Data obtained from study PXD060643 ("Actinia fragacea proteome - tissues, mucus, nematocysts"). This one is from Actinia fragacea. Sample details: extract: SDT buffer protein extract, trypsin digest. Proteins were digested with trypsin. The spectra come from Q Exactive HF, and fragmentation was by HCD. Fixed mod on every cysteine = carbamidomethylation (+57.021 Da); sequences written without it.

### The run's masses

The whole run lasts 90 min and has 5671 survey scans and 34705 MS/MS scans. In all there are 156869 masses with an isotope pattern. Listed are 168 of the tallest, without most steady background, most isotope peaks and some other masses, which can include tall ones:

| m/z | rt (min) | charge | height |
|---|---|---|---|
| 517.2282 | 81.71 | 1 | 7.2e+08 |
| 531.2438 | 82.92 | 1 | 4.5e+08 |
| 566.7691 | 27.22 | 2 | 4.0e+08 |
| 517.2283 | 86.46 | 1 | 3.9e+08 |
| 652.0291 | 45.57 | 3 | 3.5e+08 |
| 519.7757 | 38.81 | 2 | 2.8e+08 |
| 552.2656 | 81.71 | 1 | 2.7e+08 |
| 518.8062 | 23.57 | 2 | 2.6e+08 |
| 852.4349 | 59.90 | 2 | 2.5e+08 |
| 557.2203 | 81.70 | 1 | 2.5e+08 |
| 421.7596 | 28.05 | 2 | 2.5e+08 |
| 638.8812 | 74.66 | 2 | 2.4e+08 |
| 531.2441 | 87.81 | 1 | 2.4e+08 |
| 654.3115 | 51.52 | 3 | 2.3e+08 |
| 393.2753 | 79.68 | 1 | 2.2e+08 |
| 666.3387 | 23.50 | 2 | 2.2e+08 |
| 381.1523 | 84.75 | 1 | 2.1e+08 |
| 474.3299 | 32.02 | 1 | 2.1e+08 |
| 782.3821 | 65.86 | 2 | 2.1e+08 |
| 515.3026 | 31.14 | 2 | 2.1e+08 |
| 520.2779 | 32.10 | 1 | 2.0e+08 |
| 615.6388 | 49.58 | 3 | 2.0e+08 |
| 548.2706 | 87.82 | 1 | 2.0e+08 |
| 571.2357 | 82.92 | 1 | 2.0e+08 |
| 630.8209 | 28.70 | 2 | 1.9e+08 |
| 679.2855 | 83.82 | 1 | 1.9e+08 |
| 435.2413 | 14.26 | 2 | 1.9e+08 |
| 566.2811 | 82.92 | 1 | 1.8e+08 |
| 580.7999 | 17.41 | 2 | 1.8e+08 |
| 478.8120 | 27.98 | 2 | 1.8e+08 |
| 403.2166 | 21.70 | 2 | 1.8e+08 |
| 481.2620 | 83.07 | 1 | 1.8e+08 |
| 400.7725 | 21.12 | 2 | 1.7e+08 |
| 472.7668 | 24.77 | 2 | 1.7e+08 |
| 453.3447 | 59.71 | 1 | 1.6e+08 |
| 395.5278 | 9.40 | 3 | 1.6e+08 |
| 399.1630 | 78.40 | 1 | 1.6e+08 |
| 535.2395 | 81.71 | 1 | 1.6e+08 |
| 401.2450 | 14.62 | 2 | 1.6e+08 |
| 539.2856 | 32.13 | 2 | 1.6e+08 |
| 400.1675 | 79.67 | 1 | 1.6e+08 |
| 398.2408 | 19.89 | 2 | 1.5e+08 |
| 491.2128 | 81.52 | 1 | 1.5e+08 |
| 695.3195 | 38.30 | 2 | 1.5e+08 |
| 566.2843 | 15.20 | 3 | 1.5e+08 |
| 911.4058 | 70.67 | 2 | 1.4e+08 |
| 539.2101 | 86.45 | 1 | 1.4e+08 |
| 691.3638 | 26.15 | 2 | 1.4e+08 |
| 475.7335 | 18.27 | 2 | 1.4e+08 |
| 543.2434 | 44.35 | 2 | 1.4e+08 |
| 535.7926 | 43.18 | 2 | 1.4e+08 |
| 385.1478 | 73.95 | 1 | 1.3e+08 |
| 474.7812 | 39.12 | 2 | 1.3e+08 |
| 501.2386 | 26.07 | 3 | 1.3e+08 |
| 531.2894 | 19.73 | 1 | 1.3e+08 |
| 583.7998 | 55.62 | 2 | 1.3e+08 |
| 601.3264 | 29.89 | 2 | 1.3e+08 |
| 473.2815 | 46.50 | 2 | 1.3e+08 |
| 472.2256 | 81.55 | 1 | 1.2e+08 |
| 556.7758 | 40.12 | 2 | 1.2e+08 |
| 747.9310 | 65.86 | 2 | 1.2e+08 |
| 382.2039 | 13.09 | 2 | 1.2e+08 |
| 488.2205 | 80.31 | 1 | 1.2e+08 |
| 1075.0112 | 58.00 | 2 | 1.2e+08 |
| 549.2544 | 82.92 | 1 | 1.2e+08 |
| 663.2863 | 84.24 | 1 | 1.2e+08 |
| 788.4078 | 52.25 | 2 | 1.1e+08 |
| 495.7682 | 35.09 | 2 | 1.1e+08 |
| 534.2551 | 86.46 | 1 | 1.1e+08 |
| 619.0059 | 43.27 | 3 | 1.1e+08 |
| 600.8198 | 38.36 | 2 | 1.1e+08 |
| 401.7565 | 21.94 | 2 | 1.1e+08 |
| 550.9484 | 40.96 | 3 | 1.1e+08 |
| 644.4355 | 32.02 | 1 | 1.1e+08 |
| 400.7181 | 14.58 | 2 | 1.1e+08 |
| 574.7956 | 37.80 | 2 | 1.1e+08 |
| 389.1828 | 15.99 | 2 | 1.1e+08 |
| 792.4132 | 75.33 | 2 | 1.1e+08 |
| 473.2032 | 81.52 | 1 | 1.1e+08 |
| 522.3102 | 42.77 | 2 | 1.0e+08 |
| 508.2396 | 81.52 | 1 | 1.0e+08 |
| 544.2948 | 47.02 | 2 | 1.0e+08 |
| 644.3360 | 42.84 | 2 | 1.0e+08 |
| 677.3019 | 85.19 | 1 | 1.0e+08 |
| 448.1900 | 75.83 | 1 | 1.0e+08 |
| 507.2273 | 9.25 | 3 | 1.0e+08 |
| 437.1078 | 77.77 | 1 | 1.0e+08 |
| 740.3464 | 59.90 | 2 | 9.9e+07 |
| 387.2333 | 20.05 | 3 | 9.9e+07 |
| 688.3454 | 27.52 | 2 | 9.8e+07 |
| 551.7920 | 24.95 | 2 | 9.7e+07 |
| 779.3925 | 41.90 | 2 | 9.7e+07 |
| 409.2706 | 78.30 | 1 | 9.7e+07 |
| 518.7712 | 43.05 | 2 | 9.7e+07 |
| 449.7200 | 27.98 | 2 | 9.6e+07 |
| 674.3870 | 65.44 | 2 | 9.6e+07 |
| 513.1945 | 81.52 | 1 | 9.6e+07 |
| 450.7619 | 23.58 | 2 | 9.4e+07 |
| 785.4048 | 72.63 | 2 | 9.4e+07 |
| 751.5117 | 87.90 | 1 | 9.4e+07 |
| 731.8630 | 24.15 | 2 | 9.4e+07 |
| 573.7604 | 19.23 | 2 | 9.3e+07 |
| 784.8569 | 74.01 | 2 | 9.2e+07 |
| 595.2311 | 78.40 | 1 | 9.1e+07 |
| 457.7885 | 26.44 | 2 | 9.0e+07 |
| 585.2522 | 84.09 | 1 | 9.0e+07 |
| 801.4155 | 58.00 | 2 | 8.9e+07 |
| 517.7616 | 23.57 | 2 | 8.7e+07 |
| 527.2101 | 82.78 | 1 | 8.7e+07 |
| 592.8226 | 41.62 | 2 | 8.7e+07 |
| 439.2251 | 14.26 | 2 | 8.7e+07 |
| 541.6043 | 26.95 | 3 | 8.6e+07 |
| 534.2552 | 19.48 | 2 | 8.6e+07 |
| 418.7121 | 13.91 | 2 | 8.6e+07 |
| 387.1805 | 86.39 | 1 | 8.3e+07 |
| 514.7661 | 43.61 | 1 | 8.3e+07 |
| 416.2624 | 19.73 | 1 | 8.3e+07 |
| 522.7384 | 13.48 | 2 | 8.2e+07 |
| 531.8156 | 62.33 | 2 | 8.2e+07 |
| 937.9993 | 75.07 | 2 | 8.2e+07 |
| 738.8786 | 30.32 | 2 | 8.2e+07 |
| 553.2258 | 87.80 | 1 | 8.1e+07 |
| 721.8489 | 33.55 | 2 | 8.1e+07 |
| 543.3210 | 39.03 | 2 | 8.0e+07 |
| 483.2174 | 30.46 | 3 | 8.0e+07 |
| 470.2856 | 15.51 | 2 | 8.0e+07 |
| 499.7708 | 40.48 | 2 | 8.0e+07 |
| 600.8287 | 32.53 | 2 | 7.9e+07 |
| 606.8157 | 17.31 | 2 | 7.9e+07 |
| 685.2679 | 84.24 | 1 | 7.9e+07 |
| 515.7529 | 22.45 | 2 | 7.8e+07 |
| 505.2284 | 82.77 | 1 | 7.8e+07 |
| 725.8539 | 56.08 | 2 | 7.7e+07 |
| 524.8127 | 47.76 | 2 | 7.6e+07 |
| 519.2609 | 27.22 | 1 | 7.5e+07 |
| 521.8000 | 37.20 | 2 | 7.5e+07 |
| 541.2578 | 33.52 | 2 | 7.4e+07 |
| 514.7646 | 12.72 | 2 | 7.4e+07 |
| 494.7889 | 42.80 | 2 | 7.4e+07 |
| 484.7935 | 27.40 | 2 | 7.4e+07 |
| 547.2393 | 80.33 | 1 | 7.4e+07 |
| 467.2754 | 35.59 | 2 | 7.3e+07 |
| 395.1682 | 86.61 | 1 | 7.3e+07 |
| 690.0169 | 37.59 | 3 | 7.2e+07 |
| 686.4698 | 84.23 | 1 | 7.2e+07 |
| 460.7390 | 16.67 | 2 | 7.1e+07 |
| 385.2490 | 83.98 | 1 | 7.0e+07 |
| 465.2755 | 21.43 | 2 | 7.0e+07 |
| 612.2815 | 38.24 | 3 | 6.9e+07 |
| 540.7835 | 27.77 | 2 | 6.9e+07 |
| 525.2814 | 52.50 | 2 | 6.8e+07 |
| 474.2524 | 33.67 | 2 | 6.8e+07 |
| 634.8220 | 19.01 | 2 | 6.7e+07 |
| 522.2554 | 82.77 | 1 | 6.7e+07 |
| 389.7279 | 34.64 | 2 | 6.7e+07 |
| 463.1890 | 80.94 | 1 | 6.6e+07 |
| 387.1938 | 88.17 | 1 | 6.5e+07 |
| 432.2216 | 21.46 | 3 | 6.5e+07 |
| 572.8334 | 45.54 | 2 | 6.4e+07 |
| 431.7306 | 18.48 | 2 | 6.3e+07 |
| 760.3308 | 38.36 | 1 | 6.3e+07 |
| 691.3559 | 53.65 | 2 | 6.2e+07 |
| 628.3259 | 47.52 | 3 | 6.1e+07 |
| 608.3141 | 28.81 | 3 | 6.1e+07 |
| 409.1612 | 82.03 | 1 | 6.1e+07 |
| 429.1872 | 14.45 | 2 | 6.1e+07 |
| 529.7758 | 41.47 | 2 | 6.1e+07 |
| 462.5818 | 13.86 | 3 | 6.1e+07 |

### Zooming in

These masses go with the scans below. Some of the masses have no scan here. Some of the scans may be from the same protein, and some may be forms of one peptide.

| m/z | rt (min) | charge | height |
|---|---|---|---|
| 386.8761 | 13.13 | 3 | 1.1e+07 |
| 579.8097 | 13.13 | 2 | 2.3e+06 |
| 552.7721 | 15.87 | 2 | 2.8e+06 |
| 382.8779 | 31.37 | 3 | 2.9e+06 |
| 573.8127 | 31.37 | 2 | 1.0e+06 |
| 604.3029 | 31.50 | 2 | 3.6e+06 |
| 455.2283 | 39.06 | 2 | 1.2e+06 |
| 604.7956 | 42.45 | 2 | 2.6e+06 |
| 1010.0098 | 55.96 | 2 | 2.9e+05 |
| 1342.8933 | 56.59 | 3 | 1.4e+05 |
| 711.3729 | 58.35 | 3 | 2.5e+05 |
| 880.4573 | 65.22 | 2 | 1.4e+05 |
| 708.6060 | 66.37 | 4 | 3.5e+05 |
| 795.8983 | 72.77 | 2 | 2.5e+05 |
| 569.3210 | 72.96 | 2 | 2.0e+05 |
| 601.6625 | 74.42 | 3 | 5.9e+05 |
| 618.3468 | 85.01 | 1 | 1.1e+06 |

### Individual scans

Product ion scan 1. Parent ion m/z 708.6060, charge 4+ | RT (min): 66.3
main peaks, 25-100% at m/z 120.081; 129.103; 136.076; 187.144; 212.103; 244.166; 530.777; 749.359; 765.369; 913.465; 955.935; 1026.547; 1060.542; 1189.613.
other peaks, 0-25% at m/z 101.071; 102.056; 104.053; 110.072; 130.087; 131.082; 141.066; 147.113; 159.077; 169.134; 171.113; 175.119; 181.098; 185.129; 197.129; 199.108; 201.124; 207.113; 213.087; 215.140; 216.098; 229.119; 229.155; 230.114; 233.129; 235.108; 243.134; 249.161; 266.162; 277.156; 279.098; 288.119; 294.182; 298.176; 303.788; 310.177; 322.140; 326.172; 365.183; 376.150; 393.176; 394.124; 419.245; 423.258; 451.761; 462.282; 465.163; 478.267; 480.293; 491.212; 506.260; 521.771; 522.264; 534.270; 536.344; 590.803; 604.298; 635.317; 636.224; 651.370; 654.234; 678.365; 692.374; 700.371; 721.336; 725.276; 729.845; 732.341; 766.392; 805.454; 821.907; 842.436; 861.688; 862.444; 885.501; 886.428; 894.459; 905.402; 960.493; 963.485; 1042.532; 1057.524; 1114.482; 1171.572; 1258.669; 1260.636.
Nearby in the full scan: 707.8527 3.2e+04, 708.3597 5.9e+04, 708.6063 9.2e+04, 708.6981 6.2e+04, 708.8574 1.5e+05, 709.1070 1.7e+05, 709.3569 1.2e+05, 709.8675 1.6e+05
Ions assigned:
175.12 → y1+ +R
419.25 → y3+ +IM
534.27 → y4+ +D
635.32 → y5+ +T
749.36 → y6+ +N
862.44 → y7+ +I
963.49 → y8+ +T
1060.54 → y9+ +P
530.78 → y9++
266.16 → b2+ +KH
480.29 → b4+ +TL
692.37 → b6+ +PD
805.45 → b7+ +L
451.76 → b8++ +P
590.80 → b10++ +YD
729.85 → b12++ +YD
765.37 → b13++ +A
821.91 → b14++ +L
886.43 → b15++ +E
732.34 → y6-NH3+
1042.53 → y9-H2O+
521.77 → y9-H2O++
522.26 → y9-NH3++
1171.57 → y10-H2O+
462.28 → b4-H2O+
721.34 → b12-NH3++
326.17 → int(LPD)
376.15 → int(PYD)
394.12 → int(DYD)
465.16 → int(DYDA)
725.28 → int(PYDYDA)
102.06 → immonium E
104.05 → immonium M
110.07 → immonium H
136.08 → immonium Y
Rank 1: KHTLPDLPYDYDALEPTINTDIMR
Confidence in the match: very high, 99%
Protein: Superoxide dismutase (LOC116292528, A0A6P8HSS1, Actinia tenebrosa)

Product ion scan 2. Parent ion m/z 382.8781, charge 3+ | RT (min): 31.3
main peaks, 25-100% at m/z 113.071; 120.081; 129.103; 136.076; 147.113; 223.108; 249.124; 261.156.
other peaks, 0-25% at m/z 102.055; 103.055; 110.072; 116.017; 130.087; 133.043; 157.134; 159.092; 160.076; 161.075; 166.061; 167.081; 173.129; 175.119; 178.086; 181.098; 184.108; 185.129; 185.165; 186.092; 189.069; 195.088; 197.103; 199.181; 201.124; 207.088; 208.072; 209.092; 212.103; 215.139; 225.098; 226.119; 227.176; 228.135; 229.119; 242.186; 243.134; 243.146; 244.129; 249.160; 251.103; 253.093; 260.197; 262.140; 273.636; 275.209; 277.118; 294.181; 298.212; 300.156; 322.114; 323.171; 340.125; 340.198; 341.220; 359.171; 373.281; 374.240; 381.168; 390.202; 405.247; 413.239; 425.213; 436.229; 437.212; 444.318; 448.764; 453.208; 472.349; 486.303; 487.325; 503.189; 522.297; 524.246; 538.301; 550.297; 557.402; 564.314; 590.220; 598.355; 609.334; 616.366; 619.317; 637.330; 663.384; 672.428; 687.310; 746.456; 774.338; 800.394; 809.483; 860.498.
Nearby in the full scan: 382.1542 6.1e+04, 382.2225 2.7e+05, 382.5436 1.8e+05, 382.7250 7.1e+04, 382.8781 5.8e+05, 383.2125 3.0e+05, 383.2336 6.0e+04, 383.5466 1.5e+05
Ions assigned:
147.11 → y1+ +K
260.20 → y2+ +L
373.28 → y3+ +L
444.32 → y4+ +A
557.40 → y5+ +I
672.43 → y6+ +D
809.48 → y7+ +H
405.25 → y7++
448.76 → y8++ +S
251.10 → b2+ +SY
590.22 → b5+ +SHD
774.34 → b7+ +IA
129.10 → y1-H2O+
130.09 → y1-NH3+
242.19 → y2-H2O+
223.11 → a2+
298.21 → int(IAL)
300.16 → int(DIA)
322.11 → int(SHD-H2O)
340.13 → int(SHD)
413.24 → int(DIAL)
437.21 → int(HDIA)
453.21 → int(SHDI)
503.19 → int(YSHD)
110.07 → immonium H
136.08 → immonium Y
Rank 1: SYSHDIALLK
Confidence in the match: very high, 99%
Protein: MAM and LDL-receptor class A domain-containing protein 2-like (LOC116289314, A0A6P8HHH5, Actinia tenebrosa)

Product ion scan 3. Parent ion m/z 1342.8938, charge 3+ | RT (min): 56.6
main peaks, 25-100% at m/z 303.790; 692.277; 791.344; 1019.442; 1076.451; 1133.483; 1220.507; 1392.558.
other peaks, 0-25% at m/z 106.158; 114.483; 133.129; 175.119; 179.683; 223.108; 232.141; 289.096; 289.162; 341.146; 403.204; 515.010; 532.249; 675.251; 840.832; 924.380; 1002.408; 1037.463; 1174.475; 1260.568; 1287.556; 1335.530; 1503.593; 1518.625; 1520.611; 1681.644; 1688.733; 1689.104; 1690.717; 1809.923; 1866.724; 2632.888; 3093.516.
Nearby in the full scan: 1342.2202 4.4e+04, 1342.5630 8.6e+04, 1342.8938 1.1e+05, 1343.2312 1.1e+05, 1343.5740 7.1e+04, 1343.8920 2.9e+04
Ions assigned:
175.12 → y1+ +R
232.14 → y2+ +G
289.16 → y3+ +G
403.20 → y4+ +N
532.25 → y5+ +E
692.28 → y6+ +C
791.34 → y7+ +V
1019.44 → y9+ +PM
1076.45 → y10+ +G
1133.48 → y11+ +G
1220.51 → y12+ +S
1335.53 → y13+ +D
1392.56 → y14+ +G
1520.61 → y15+ +Q
840.83 → y16++ +C
1866.72 → y18+ +DA
1174.48 → b10+
1287.56 → b11+ +I
1518.63 → b13+ +CA
1688.73 → b15+ +GL
1503.59 → b29++
675.25 → y6-NH3+
1002.41 → y9-NH3+
223.11 → a2+
289.10 → int(CQ)
341.15 → int(PNE)
Rank 1: SYPNEIHDSMICAGLQEGGVDACQGDSGGPMVCENGGR at M+2
Confidence in the match: high, 90%
Other contenders: SYPNEIHDSMICAGLQ(deam)EGGVDACQGDSGGPMVCENGGR at M+1 - very low, 5%
Protein: a variant or close relative of MAM and LDL-receptor class A domain-containing protein 2-like (LOC116289314, A0A6P8HHH5, Actinia tenebrosa)

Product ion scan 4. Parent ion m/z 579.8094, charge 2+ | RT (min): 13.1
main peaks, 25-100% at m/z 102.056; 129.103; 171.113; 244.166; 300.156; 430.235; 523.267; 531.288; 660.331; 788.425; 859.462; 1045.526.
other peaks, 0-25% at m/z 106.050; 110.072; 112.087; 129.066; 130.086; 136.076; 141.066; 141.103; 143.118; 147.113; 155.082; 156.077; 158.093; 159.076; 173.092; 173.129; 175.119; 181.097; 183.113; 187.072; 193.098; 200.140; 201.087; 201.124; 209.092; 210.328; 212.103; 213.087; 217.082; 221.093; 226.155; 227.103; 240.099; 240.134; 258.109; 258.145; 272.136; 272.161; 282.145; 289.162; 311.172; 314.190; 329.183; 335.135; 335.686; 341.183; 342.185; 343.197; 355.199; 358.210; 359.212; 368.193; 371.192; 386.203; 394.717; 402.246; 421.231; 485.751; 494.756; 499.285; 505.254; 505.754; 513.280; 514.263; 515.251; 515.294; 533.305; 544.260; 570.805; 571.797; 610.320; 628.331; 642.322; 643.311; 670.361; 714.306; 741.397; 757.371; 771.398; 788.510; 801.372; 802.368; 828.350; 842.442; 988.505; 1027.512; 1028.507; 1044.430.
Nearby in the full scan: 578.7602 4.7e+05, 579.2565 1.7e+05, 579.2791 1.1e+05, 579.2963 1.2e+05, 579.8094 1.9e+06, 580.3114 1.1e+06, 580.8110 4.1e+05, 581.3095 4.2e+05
Ions assigned:
175.12 → y1+ +R
289.16 → y2+ +N
402.25 → y3+ +L
531.29 → y4+ +E
660.33 → y5+ +E
788.43 → y6+ +K
394.72 → y6++
859.46 → y7+ +A
430.24 → y7++
988.51 → y8+ +E
494.76 → y8++
1045.53 → y9+ +G
523.27 → y9++
171.11 → b2+ +IG
300.16 → b3+ +E
371.19 → b4+ +A
499.29 → b5+ +K
628.33 → b6+ +E
757.37 → b7+ +E
158.09 → y1-NH3+
272.14 → y2-NH3+
513.28 → y4-H2O+
514.26 → y4-NH3+
642.32 → y5-H2O+
643.31 → y5-NH3+
771.40 → y6-NH3+
386.20 → y6-NH3++
842.44 → y7-NH3+
421.23 → y7-H2O++
485.75 → y8-H2O++
1027.51 → y9-H2O+
1028.51 → y9-NH3+
282.15 → b3-H2O+
610.32 → b6-H2O+
143.12 → a2+
272.16 → a3+
343.20 → a4+
570.81 → precursor-H2O++
159.08 → int(GE-CO)
173.09 → int(EA-CO)
187.07 → int(GE)
200.14 → int(AK)
201.09 → int(EA)
240.10 → int(GEA-H2O)
240.13 → int(KE-H2O)
258.11 → int(GEA)
258.15 → int(KE)
311.17 → int(EAK-H2O)
329.18 → int(EAK)
102.06 → immonium E
112.09 → immonium R-NH3
Rank 1: IGEAKEELNR
Confidence in the match: very high, 99%
Protein: ADP-ribosylation factor (LOC116301791, A0A6P8IJ18, Actinia tenebrosa)

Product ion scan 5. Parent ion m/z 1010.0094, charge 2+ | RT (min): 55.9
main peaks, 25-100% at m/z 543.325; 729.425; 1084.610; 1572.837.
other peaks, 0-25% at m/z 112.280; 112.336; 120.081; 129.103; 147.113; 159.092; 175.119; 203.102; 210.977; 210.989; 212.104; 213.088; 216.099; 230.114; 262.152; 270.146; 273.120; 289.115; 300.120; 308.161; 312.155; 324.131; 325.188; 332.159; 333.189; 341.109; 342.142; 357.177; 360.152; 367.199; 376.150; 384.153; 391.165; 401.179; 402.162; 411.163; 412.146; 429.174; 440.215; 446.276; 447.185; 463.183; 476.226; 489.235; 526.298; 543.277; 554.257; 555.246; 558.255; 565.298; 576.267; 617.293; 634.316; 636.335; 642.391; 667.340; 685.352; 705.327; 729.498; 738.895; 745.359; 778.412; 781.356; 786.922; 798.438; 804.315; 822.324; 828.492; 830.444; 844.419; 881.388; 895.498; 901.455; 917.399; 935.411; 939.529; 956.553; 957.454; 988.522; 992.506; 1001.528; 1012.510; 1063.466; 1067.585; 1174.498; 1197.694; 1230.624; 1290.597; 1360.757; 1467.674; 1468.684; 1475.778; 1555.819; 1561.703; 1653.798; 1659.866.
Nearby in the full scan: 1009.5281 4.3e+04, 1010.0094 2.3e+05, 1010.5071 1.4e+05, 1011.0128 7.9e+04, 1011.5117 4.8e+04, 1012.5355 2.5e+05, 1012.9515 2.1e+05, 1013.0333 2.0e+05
Ions assigned:
175.12 → y1+ +R
262.15 → y2+ +S
333.19 → y3+ +A
446.28 → y4+ +I
543.33 → y5+ +P
642.39 → y6+ +V
729.43 → y7+ +S
828.49 → y8+ +V
956.55 → y9+ +Q
1084.61 → y10+ +Q
1197.69 → y11+ +L
1360.76 → y12+ +Y
1475.78 → y13+ +D
1572.84 → y14+ +P
786.92 → y14++
1659.87 → y15+ +S
830.44 → y15++
289.12 → b4+
360.15 → b5+ +A
447.19 → b6+ +S
822.32 → b9+ +PDY
935.41 → b10+ +L
1063.47 → b11+ +Q
1290.60 → b13+ +QV
526.30 → y5-NH3+
939.53 → y9-NH3+
1067.59 → y10-NH3+
1555.82 → y14-NH3+
778.41 → y14-NH3++
342.14 → b5-H2O+
429.17 → b6-H2O+
804.32 → b9-H2O+
917.40 → b10-H2O+
1174.50 → b12-NH3+
332.16 → a5+
213.09 → int(PD)
216.10 → int(GAS)
273.12 → int(SGGA)
300.12 → int(SPD)
376.15 → int(PDY)
463.18 → int(SPDY)
489.24 → int(PDYL)
617.29 → int(PDYLQ)
Rank 1: SSGGASPDYLQQVSVPIASR
Confidence in the match: very high, 99%
Protein: MAM and LDL-receptor class A domain-containing protein 2-like (LOC116289314, A0A6P8HHH5, Actinia tenebrosa)

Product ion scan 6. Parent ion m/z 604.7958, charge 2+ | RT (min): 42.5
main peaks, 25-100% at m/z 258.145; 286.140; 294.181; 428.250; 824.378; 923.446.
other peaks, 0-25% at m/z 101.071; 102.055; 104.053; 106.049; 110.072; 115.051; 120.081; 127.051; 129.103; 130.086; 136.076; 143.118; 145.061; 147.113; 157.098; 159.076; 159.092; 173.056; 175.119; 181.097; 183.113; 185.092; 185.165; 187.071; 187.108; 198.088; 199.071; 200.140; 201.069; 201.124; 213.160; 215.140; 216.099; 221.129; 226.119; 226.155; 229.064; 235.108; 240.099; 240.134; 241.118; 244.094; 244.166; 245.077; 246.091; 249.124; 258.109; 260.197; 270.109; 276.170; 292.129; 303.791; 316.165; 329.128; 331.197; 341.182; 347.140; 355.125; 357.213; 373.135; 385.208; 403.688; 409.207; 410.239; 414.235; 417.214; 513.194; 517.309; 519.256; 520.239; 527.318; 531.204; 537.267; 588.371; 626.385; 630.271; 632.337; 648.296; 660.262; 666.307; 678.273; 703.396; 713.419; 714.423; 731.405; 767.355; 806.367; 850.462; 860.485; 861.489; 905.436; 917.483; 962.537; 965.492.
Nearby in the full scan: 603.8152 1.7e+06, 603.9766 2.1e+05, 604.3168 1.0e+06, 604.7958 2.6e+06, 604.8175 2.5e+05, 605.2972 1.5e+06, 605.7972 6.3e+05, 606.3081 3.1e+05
Ions assigned:
147.11 → y1+ +K
294.18 → y2+ +F
409.21 → y3+ +D
537.27 → y4+ +Q
666.31 → y5+ +E
767.36 → y6+ +T
824.38 → y7+ +G
923.45 → y8+ +V
173.06 → b2+ +N(deam)G
286.14 → b3+ +L
385.21 → b4+ +V
129.10 → y1-H2O+
130.09 → y1-NH3+
276.17 → y2-H2O+
519.26 → y4-H2O+
520.24 → y4-NH3+
648.30 → y5-H2O+
806.37 → y7-H2O+
403.69 → y7-H2O++
905.44 → y8-H2O+
145.06 → a2+
258.15 → a3+
357.21 → a4+
157.10 → int(VG)
159.08 → int(GT)
185.17 → int(LV-CO)
213.16 → int(LV)
216.10 → int(QD-CO)
240.10 → int(EQ-H2O)
244.09 → int(QD)
258.11 → int(EQ)
355.13 → int(EQD-H2O)
373.14 → int(EQD)
101.07 → immonium Q
102.06 → immonium E
120.08 → immonium F
Rank 1: N(deam)GLVGTEQDFK
Confidence in the match: very high, 98%
Protein: a variant or close relative of MAM and LDL-receptor class A domain-containing protein 2-like (LOC116289314, A0A6P8HHH5, Actinia tenebrosa)

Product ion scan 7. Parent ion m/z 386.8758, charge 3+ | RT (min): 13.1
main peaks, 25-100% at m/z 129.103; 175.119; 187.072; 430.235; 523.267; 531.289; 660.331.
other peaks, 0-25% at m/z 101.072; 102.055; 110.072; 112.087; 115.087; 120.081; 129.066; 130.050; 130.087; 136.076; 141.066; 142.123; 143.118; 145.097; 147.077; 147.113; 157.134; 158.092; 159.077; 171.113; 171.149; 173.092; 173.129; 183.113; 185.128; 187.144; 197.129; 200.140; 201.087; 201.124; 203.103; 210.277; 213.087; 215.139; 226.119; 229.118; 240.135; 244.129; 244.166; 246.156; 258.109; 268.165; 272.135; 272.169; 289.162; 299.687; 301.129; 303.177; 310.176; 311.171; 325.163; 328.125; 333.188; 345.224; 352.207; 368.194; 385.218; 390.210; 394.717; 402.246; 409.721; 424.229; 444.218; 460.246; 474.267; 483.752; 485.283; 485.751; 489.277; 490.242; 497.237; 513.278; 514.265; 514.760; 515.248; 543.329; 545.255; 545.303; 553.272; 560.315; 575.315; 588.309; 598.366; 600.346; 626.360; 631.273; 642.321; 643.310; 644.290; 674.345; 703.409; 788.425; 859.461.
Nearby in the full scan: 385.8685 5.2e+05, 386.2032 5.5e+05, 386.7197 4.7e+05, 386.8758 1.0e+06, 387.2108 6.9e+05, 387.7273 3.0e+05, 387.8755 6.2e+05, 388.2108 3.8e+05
The same neutral mass as scan 4, at another charge and at about the same time. The peaks in common include scan 4's y3+, y4+, y5+, y6+, y6++, y7+, y7++ and y9++.
Ions assigned:
175.12 → y1+ +R
289.16 → y2+ +N
402.25 → y3+ +L
531.29 → y4+ +E
660.33 → y5+ +E
788.43 → y6+ +K
394.72 → y6++
859.46 → y7+ +A
430.24 → y7++
523.27 → y9++ +GE
171.11 → b2+ +IG
158.09 → y1-NH3+
272.14 → y2-NH3+
385.22 → y3-NH3+
513.28 → y4-H2O+
514.27 → y4-NH3+
642.32 → y5-H2O+
643.31 → y5-NH3+
485.75 → y8-H2O++
483.75 → b9-H2O++
143.12 → a2+
258.11 → int(GEA)
102.06 → immonium E
112.09 → immonium R-NH3
Rank 1: IGEAKEELNR
Confidence in the match: very high, 99%
Protein: ADP-ribosylation factor (LOC116301791, A0A6P8IJ18, Actinia tenebrosa)

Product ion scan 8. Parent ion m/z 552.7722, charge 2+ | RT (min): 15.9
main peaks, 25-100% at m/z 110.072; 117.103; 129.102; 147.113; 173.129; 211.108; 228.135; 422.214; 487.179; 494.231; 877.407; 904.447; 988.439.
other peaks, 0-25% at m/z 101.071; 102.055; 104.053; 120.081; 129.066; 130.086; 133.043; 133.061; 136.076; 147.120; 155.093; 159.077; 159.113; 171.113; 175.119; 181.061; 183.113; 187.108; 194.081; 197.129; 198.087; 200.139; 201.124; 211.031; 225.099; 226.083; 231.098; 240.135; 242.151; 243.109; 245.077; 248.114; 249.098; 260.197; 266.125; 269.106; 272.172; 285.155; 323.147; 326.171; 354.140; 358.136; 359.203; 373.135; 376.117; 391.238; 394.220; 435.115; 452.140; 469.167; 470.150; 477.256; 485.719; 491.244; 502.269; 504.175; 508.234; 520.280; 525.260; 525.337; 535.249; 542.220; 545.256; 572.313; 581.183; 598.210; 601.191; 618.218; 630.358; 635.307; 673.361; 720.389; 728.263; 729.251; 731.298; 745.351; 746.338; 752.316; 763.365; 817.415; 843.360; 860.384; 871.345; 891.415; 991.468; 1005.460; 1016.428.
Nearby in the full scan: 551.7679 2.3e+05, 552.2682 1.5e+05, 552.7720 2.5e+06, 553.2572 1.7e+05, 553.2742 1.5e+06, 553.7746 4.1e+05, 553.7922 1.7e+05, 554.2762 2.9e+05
Ions assigned:
147.11 → y1+ +K
260.20 → y2+ +L
391.24 → y3+ +M
520.28 → y4+ +E
635.31 → y5+ +D
763.37 → y6+ +Q
877.41 → y7+ +N
1005.46 → y8+ +Q
228.14 → b2+ +VQ
129.10 → y1-H2O+
130.09 → y1-NH3+
502.27 → y4-H2O+
745.35 → y6-H2O+
746.34 → y6-NH3+
860.38 → y7-NH3+
988.44 → y8-NH3+
494.23 → y8-H2O++
211.11 → b2-NH3+
200.14 → a2+
358.14 → int(NQD)
373.14 → int(QDE)
376.12 → int(DEM)
487.18 → int(NQDE)
504.18 → int(QDEM)
101.07 → immonium Q
102.06 → immonium E
104.05 → immonium M
Rank 1: VQNQDEMLK
Confidence in the match: very high, 99%
Protein: ADP/ATP translocase (LOC116294648, A0A6P8HZN9, Actinia tenebrosa)

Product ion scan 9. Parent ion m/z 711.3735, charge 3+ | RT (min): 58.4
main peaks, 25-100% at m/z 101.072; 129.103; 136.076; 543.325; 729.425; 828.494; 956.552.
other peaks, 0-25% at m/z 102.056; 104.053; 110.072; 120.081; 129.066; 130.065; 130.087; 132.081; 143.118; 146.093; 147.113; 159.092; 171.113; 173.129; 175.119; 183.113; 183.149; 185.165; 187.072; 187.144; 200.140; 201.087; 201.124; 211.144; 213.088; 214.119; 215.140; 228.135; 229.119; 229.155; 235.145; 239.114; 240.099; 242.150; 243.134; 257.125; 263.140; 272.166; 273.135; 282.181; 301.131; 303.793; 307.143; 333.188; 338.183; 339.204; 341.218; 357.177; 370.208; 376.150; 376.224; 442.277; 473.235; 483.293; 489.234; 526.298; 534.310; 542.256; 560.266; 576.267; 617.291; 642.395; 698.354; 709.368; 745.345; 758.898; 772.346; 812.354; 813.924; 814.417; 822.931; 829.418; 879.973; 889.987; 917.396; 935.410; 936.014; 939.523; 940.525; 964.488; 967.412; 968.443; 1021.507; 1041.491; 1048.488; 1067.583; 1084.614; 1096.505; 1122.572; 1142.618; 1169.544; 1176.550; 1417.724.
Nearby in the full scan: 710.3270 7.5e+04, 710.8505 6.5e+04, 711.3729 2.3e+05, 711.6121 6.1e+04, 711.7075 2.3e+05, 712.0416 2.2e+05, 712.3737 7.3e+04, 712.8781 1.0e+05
Against scan 5, the neutral mass is about 113.09 Da heavier. Shared peaks include that scan's y1+, y3+, y5+, y6+, y7+, y8+, y9+ and y10+. Shifted by that mass: that scan's b5+ to 473.24 (b6+ here), b6+ to 560.27 (b7+ here), b9+ to 935.41 (b10+ here), b10+ to 1048.49 (b11+ here), b11+ to 1176.55 (b12+ here).
Ions assigned:
175.12 → y1+ +R
333.19 → y3+ +AS
543.33 → y5+ +PI
272.17 → y5++
642.40 → y6+ +V
729.43 → y7+ +S
828.49 → y8+ +V
956.55 → y9+ +Q
1084.61 → y10+ +Q
201.12 → b2+ +LS
473.24 → b6+
560.27 → b7+ +S
772.35 → b9+ +PD
935.41 → b10+ +Y
1048.49 → b11+ +L
1176.55 → b12+ +Q
526.30 → y5-NH3+
939.52 → y9-NH3+
1067.58 → y10-NH3+
183.11 → b2-H2O+
542.26 → b7-H2O+
917.40 → b10-H2O+
173.13 → a2+
129.07 → int(GA)
183.15 → int(PI-CO)
200.14 → int(QV-CO)
211.14 → int(PI)
213.09 → int(PD)
228.14 → int(QV)
242.15 → int(LQ)
257.13 → int(QQ)
282.18 → int(PIA)
370.21 → int(LQQ)
376.15 → int(PDY)
489.23 → int(PDYL)
617.29 → int(PDYLQ)
101.07 → immonium Q
136.08 → immonium Y
940.53 → y9-NH3+ 13C
Rank 1: LSSGGASPDYLQQVSVPIASR
Confidence in the match: very high, 99%
Protein: MAM and LDL-receptor class A domain-containing protein 2-like (LOC116289314, A0A6P8HHH5, Actinia tenebrosa)

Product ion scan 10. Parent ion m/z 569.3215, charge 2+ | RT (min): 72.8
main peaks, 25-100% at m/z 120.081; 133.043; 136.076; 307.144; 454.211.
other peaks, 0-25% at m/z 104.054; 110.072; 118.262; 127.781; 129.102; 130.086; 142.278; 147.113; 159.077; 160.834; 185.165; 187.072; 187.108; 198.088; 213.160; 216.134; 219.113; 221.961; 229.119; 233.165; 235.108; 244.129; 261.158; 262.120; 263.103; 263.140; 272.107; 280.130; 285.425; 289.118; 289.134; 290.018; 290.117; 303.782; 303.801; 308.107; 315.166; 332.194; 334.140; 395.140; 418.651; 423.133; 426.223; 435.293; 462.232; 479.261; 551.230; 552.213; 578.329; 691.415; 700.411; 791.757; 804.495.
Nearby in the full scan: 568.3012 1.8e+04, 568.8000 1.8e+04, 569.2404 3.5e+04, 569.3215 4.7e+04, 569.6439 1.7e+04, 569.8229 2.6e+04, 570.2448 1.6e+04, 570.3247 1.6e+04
Ions assigned:
147.11 → y1+ +K
261.16 → y2+ +N
332.19 → y3+ +A
479.26 → y4+ +F
578.33 → y5+ +V
691.42 → y6+ +L
804.50 → y7+ +L
187.07 → b2+ +DA
334.14 → b3+ +F
129.10 → y1-H2O+
130.09 → y1-NH3+
244.13 → y2-NH3+
315.17 → y3-NH3+
462.23 → y4-NH3+
159.08 → a2+
120.08 → immonium F
Rank 1: DAFLLVFANK
Confidence in the match: very high, 99%
Protein: a variant or close relative of ADP-ribosylation factor (LOC116301791, A0A6P8IJ18, Actinia tenebrosa)

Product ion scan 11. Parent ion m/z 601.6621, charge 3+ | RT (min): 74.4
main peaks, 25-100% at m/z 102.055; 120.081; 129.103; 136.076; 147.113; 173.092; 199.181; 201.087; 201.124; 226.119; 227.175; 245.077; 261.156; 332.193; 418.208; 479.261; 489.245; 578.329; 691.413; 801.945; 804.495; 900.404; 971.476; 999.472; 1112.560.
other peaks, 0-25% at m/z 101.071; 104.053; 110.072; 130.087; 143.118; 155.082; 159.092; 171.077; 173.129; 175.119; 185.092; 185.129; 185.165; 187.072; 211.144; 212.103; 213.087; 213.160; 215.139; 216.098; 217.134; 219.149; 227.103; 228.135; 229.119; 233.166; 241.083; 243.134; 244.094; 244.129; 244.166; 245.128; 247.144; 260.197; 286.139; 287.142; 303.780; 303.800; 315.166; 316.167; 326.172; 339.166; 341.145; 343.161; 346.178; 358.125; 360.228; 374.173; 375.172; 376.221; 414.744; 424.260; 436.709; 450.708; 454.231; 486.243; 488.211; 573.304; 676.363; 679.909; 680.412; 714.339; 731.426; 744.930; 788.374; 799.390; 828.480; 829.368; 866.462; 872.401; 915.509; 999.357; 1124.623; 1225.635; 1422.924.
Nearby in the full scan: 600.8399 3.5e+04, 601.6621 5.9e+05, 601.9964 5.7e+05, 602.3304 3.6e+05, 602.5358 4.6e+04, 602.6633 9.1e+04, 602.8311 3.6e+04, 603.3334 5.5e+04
Ions assigned:
147.11 → y1+ +K
261.16 → y2+ +N
332.19 → y3+ +A
479.26 → y4+ +F
578.33 → y5+ +V
691.41 → y6+ +L
804.50 → y7+ +L
679.91 → y12++
801.95 → y14++ +DE
866.46 → y15++ +E
201.09 → b2+ +AE
714.34 → b6+
829.37 → b7+ +D
900.40 → b8+ +A
450.71 → b8++
999.47 → b9+ +V
1112.56 → b10+ +L
1225.64 → b11+ +L
129.10 → y1-H2O+
130.09 → y1-NH3+
244.13 → y2-NH3+
315.17 → y3-NH3+
173.09 → a2+
971.48 → a9+
185.17 → int(VL-CO)
187.07 → int(DA)
199.18 → int(LL-CO)
213.16 → int(VL)
215.14 → int(EL-CO)
219.15 → int(VF-CO)
227.18 → int(LL)
243.13 → int(EL)
245.08 → int(ED)
247.14 → int(VF)
286.14 → int(DAV)
360.23 → int(LVF)
102.06 → immonium E
120.08 → immonium F
680.41 → y12++ 13C
Rank 1: AEDELRDAVLLVFANK
Confidence in the match: very high, 99%
Protein: ADP-ribosylation factor (LOC116301791, A0A6P8IJ18, Actinia tenebrosa)

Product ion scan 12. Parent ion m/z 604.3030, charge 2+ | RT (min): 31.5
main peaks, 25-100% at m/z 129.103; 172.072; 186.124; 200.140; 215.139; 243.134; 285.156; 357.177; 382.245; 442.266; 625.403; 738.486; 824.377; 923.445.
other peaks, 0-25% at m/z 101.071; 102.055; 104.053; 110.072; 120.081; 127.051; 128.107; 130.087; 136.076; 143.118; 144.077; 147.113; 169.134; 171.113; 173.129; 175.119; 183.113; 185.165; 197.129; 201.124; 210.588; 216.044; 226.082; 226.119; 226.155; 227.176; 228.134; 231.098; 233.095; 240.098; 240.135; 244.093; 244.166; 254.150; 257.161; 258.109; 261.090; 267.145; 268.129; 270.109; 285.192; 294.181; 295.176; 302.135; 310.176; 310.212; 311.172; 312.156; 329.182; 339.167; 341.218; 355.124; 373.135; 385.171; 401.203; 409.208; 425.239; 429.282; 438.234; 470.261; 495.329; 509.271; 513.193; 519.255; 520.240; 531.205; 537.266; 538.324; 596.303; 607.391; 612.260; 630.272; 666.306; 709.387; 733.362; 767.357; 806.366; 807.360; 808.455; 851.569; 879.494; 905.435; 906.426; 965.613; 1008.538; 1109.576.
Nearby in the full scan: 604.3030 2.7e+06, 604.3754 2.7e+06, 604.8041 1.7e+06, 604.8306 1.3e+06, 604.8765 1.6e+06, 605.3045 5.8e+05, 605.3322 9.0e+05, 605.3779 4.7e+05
Against scan 6, the neutral mass is about 0.99 Da lighter. The peaks in common include that scan's y1+, y2+, y3+, y4+, y5+, y6+, y7+ and y8+. Shifted by that mass: that scan's b2+ to 172.07, b3+ to 285.16.
Ions assigned:
147.11 → y1+ +K
294.18 → y2+ +F
409.21 → y3+ +D
537.27 → y4+ +Q
666.31 → y5+ +E
767.36 → y6+ +T
824.38 → y7+ +G
923.45 → y8+ +V
172.07 → b2+ +NG
285.16 → b3+ +L
129.10 → y1-H2O+
130.09 → y1-NH3+
519.26 → y4-H2O+
520.24 → y4-NH3+
806.37 → y7-H2O+
905.44 → y8-H2O+
906.43 → y8-NH3+
267.15 → b3-H2O+
268.13 → b3-NH3+
144.08 → a2+
257.16 → a3+
355.12 → int(EQD-H2O)
373.14 → int(EQD)
101.07 → immonium Q
102.06 → immonium E
120.08 → immonium F
Rank 1: NGLVGTEQDFK
Confidence in the match: very high, 99%
Protein: a variant or close relative of MAM and LDL-receptor class A domain-containing protein 2-like (LOC116289314, A0A6P8HHH5, Actinia tenebrosa)
Likely co-fragmented peptide: VTEAVLSAQYK/2 at m/z 604.83, with b2+ 201.12, y2+ 310.18, b4+ 401.20, y3+ 438.23, y4+ 509.27, y5+ 596.30, y6+ 709.39, y7+ 808.46, y8+ 879.49, y9+ 1008.54, y10+ 1109.58

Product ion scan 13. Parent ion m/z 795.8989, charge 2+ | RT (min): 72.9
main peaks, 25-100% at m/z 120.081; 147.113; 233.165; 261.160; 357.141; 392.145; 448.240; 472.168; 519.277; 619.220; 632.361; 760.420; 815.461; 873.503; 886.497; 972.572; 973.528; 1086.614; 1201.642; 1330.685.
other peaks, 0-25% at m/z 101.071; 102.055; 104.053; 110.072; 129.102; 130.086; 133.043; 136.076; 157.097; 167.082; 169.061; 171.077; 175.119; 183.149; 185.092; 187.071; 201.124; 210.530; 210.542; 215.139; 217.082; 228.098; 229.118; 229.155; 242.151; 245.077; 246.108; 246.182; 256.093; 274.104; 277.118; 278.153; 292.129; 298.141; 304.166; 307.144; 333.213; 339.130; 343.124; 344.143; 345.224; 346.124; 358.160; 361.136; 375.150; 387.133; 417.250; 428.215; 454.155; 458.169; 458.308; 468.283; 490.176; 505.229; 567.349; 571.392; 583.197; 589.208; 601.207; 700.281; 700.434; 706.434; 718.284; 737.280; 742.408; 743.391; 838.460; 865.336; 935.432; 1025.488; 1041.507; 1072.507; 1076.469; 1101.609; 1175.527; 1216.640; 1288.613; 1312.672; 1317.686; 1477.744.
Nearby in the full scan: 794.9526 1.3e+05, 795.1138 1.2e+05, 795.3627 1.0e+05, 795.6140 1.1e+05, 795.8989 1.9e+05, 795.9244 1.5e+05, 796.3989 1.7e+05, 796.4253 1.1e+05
Ions assigned:
147.11 → y1+ +K
246.18 → y2+ +V
333.21 → y3+ +S
448.24 → y4+ +D
519.28 → y5+ +A
632.36 → y6+ +L
760.42 → y7+ +Q
1216.64 → y11+
1317.69 → y12+ +T
187.07 → b2+ +(ac)-SG
274.10 → b3+ +S
375.15 → b4+ +T
1072.51 → b10+
129.10 → y1-H2O+
130.09 → y1-NH3+
229.16 → y2-NH3+
742.41 → y7-H2O+
743.39 → y7-NH3+
169.06 → b2-H2O+
256.09 → b3-H2O+
357.14 → b4-H2O+
102.06 → a1+
246.11 → a3+
358.16 → int(EEV)
428.22 → int(QLAD)
101.07 → immonium Q
Rank 1: (ac)-SGSTEEVVQLADSVK
Confidence in the match: very high, 99%
Protein: Anoctamin (LOC116295775, A0A6P8I3S9, Actinia tenebrosa)

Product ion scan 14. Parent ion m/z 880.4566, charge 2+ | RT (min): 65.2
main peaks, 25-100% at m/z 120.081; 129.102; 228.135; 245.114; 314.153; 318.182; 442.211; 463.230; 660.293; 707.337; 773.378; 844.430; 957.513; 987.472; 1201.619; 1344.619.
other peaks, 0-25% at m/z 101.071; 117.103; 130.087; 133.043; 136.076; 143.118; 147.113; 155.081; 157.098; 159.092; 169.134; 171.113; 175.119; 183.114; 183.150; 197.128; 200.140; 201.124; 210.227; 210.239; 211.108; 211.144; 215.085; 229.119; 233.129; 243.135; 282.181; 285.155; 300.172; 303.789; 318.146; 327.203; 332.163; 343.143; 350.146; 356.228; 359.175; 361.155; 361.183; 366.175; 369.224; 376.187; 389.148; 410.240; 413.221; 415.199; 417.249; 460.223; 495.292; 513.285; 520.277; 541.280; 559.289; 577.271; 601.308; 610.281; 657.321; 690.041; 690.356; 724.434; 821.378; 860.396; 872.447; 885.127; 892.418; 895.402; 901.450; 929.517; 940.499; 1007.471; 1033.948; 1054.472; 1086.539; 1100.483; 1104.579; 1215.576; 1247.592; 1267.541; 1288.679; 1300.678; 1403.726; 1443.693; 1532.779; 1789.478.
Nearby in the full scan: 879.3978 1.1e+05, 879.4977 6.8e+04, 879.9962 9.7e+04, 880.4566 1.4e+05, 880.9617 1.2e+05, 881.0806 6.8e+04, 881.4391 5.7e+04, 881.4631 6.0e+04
Ions assigned:
245.11 → y2+ +PE
610.28 → y5+ +HDI
707.34 → y6+ +P
821.38 → y7+ +N
1104.58 → y10+ +GII
1201.62 → y11+ +P
601.31 → y11++
1300.68 → y12+ +V
1532.78 → y14+ +MT
228.14 → b2+ +VQ
359.18 → b3+ +M
460.22 → b4+ +T
559.29 → b5+ +V
211.11 → b2-NH3+
442.21 → b4-H2O+
541.28 → b5-H2O+
200.14 → a2+
314.15 → int(MTV-H2O)
332.16 → int(MTV)
343.14 → int(QMT-H2O)
350.15 → int(PHD)
361.16 → int(QMT)
366.18 → int(HDI)
463.23 → int(PHDI)
495.29 → int(PGIIN)
101.07 → immonium Q
Rank 1: VQMTVPGIINPHDIPE
Confidence in the match: very high, 99%
Protein: Exportin-1 (LOC116299231, A0A6P8I9B7, Actinia tenebrosa)

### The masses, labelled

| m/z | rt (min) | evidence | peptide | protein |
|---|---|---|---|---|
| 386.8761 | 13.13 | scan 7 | IGEAKEELNR | ADP-ribosylation factor (A0A6P8IJ18) |
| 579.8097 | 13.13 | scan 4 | IGEAKEELNR | ADP-ribosylation factor (A0A6P8IJ18) |
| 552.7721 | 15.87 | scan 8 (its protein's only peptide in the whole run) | VQNQDEMLK | ADP/ATP translocase (A0A6P8HZN9) (rests on one peptide) |
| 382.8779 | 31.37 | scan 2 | SYSHDIALLK | MAM and LDL-receptor class A domain-containing protein 2-like (A0A6P8HHH5) |
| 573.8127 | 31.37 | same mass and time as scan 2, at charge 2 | SYSHDIALLK | MAM and LDL-receptor class A domain-containing protein 2-like (A0A6P8HHH5) |
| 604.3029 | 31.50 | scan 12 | NGLVGTEQDFK | a variant or close relative of MAM and LDL-receptor class A domain-containing protein 2-like (A0A6P8HHH5) |
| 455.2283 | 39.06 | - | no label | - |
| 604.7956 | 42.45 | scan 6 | N(deam)GLVGTEQDFK | a variant or close relative of MAM and LDL-receptor class A domain-containing protein 2-like (A0A6P8HHH5) |
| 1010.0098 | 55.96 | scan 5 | SSGGASPDYLQQVSVPIASR | MAM and LDL-receptor class A domain-containing protein 2-like (A0A6P8HHH5) |
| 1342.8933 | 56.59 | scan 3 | SYPNEIHDSMICAGLQEGGVDACQGDSGGPMVCENGGR at M+2 | a variant or close relative of MAM and LDL-receptor class A domain-containing protein 2-like (A0A6P8HHH5) |
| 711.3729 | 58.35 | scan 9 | LSSGGASPDYLQQVSVPIASR | MAM and LDL-receptor class A domain-containing protein 2-like (A0A6P8HHH5) |
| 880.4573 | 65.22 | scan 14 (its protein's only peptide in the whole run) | VQMTVPGIINPHDIPE | Exportin-1 (A0A6P8I9B7) (rests on one peptide) |
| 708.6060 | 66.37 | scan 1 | KHTLPDLPYDYDALEPTINTDIMR | Superoxide dismutase (A0A6P8HSS1) |
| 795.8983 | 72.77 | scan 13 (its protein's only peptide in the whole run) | (ac)-SGSTEEVVQLADSVK | Anoctamin (A0A6P8I3S9) (rests on one peptide) |
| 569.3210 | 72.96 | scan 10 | DAFLLVFANK | a variant or close relative of ADP-ribosylation factor (A0A6P8IJ18) |
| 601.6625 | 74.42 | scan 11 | AEDELRDAVLLVFANK | ADP-ribosylation factor (A0A6P8IJ18) |
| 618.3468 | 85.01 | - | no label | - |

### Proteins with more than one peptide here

- Scans 2, 3, 5, 6, 9 and 12: 5 peptides of MAM and LDL-receptor class A domain-containing protein 2-like (LOC116289314, A0A6P8HHH5, Actinia tenebrosa) or of its close relatives.
- Scans 4, 7, 10 and 11: 3 peptides of ADP-ribosylation factor (LOC116301791, A0A6P8IJ18, Actinia tenebrosa) or of its close relatives.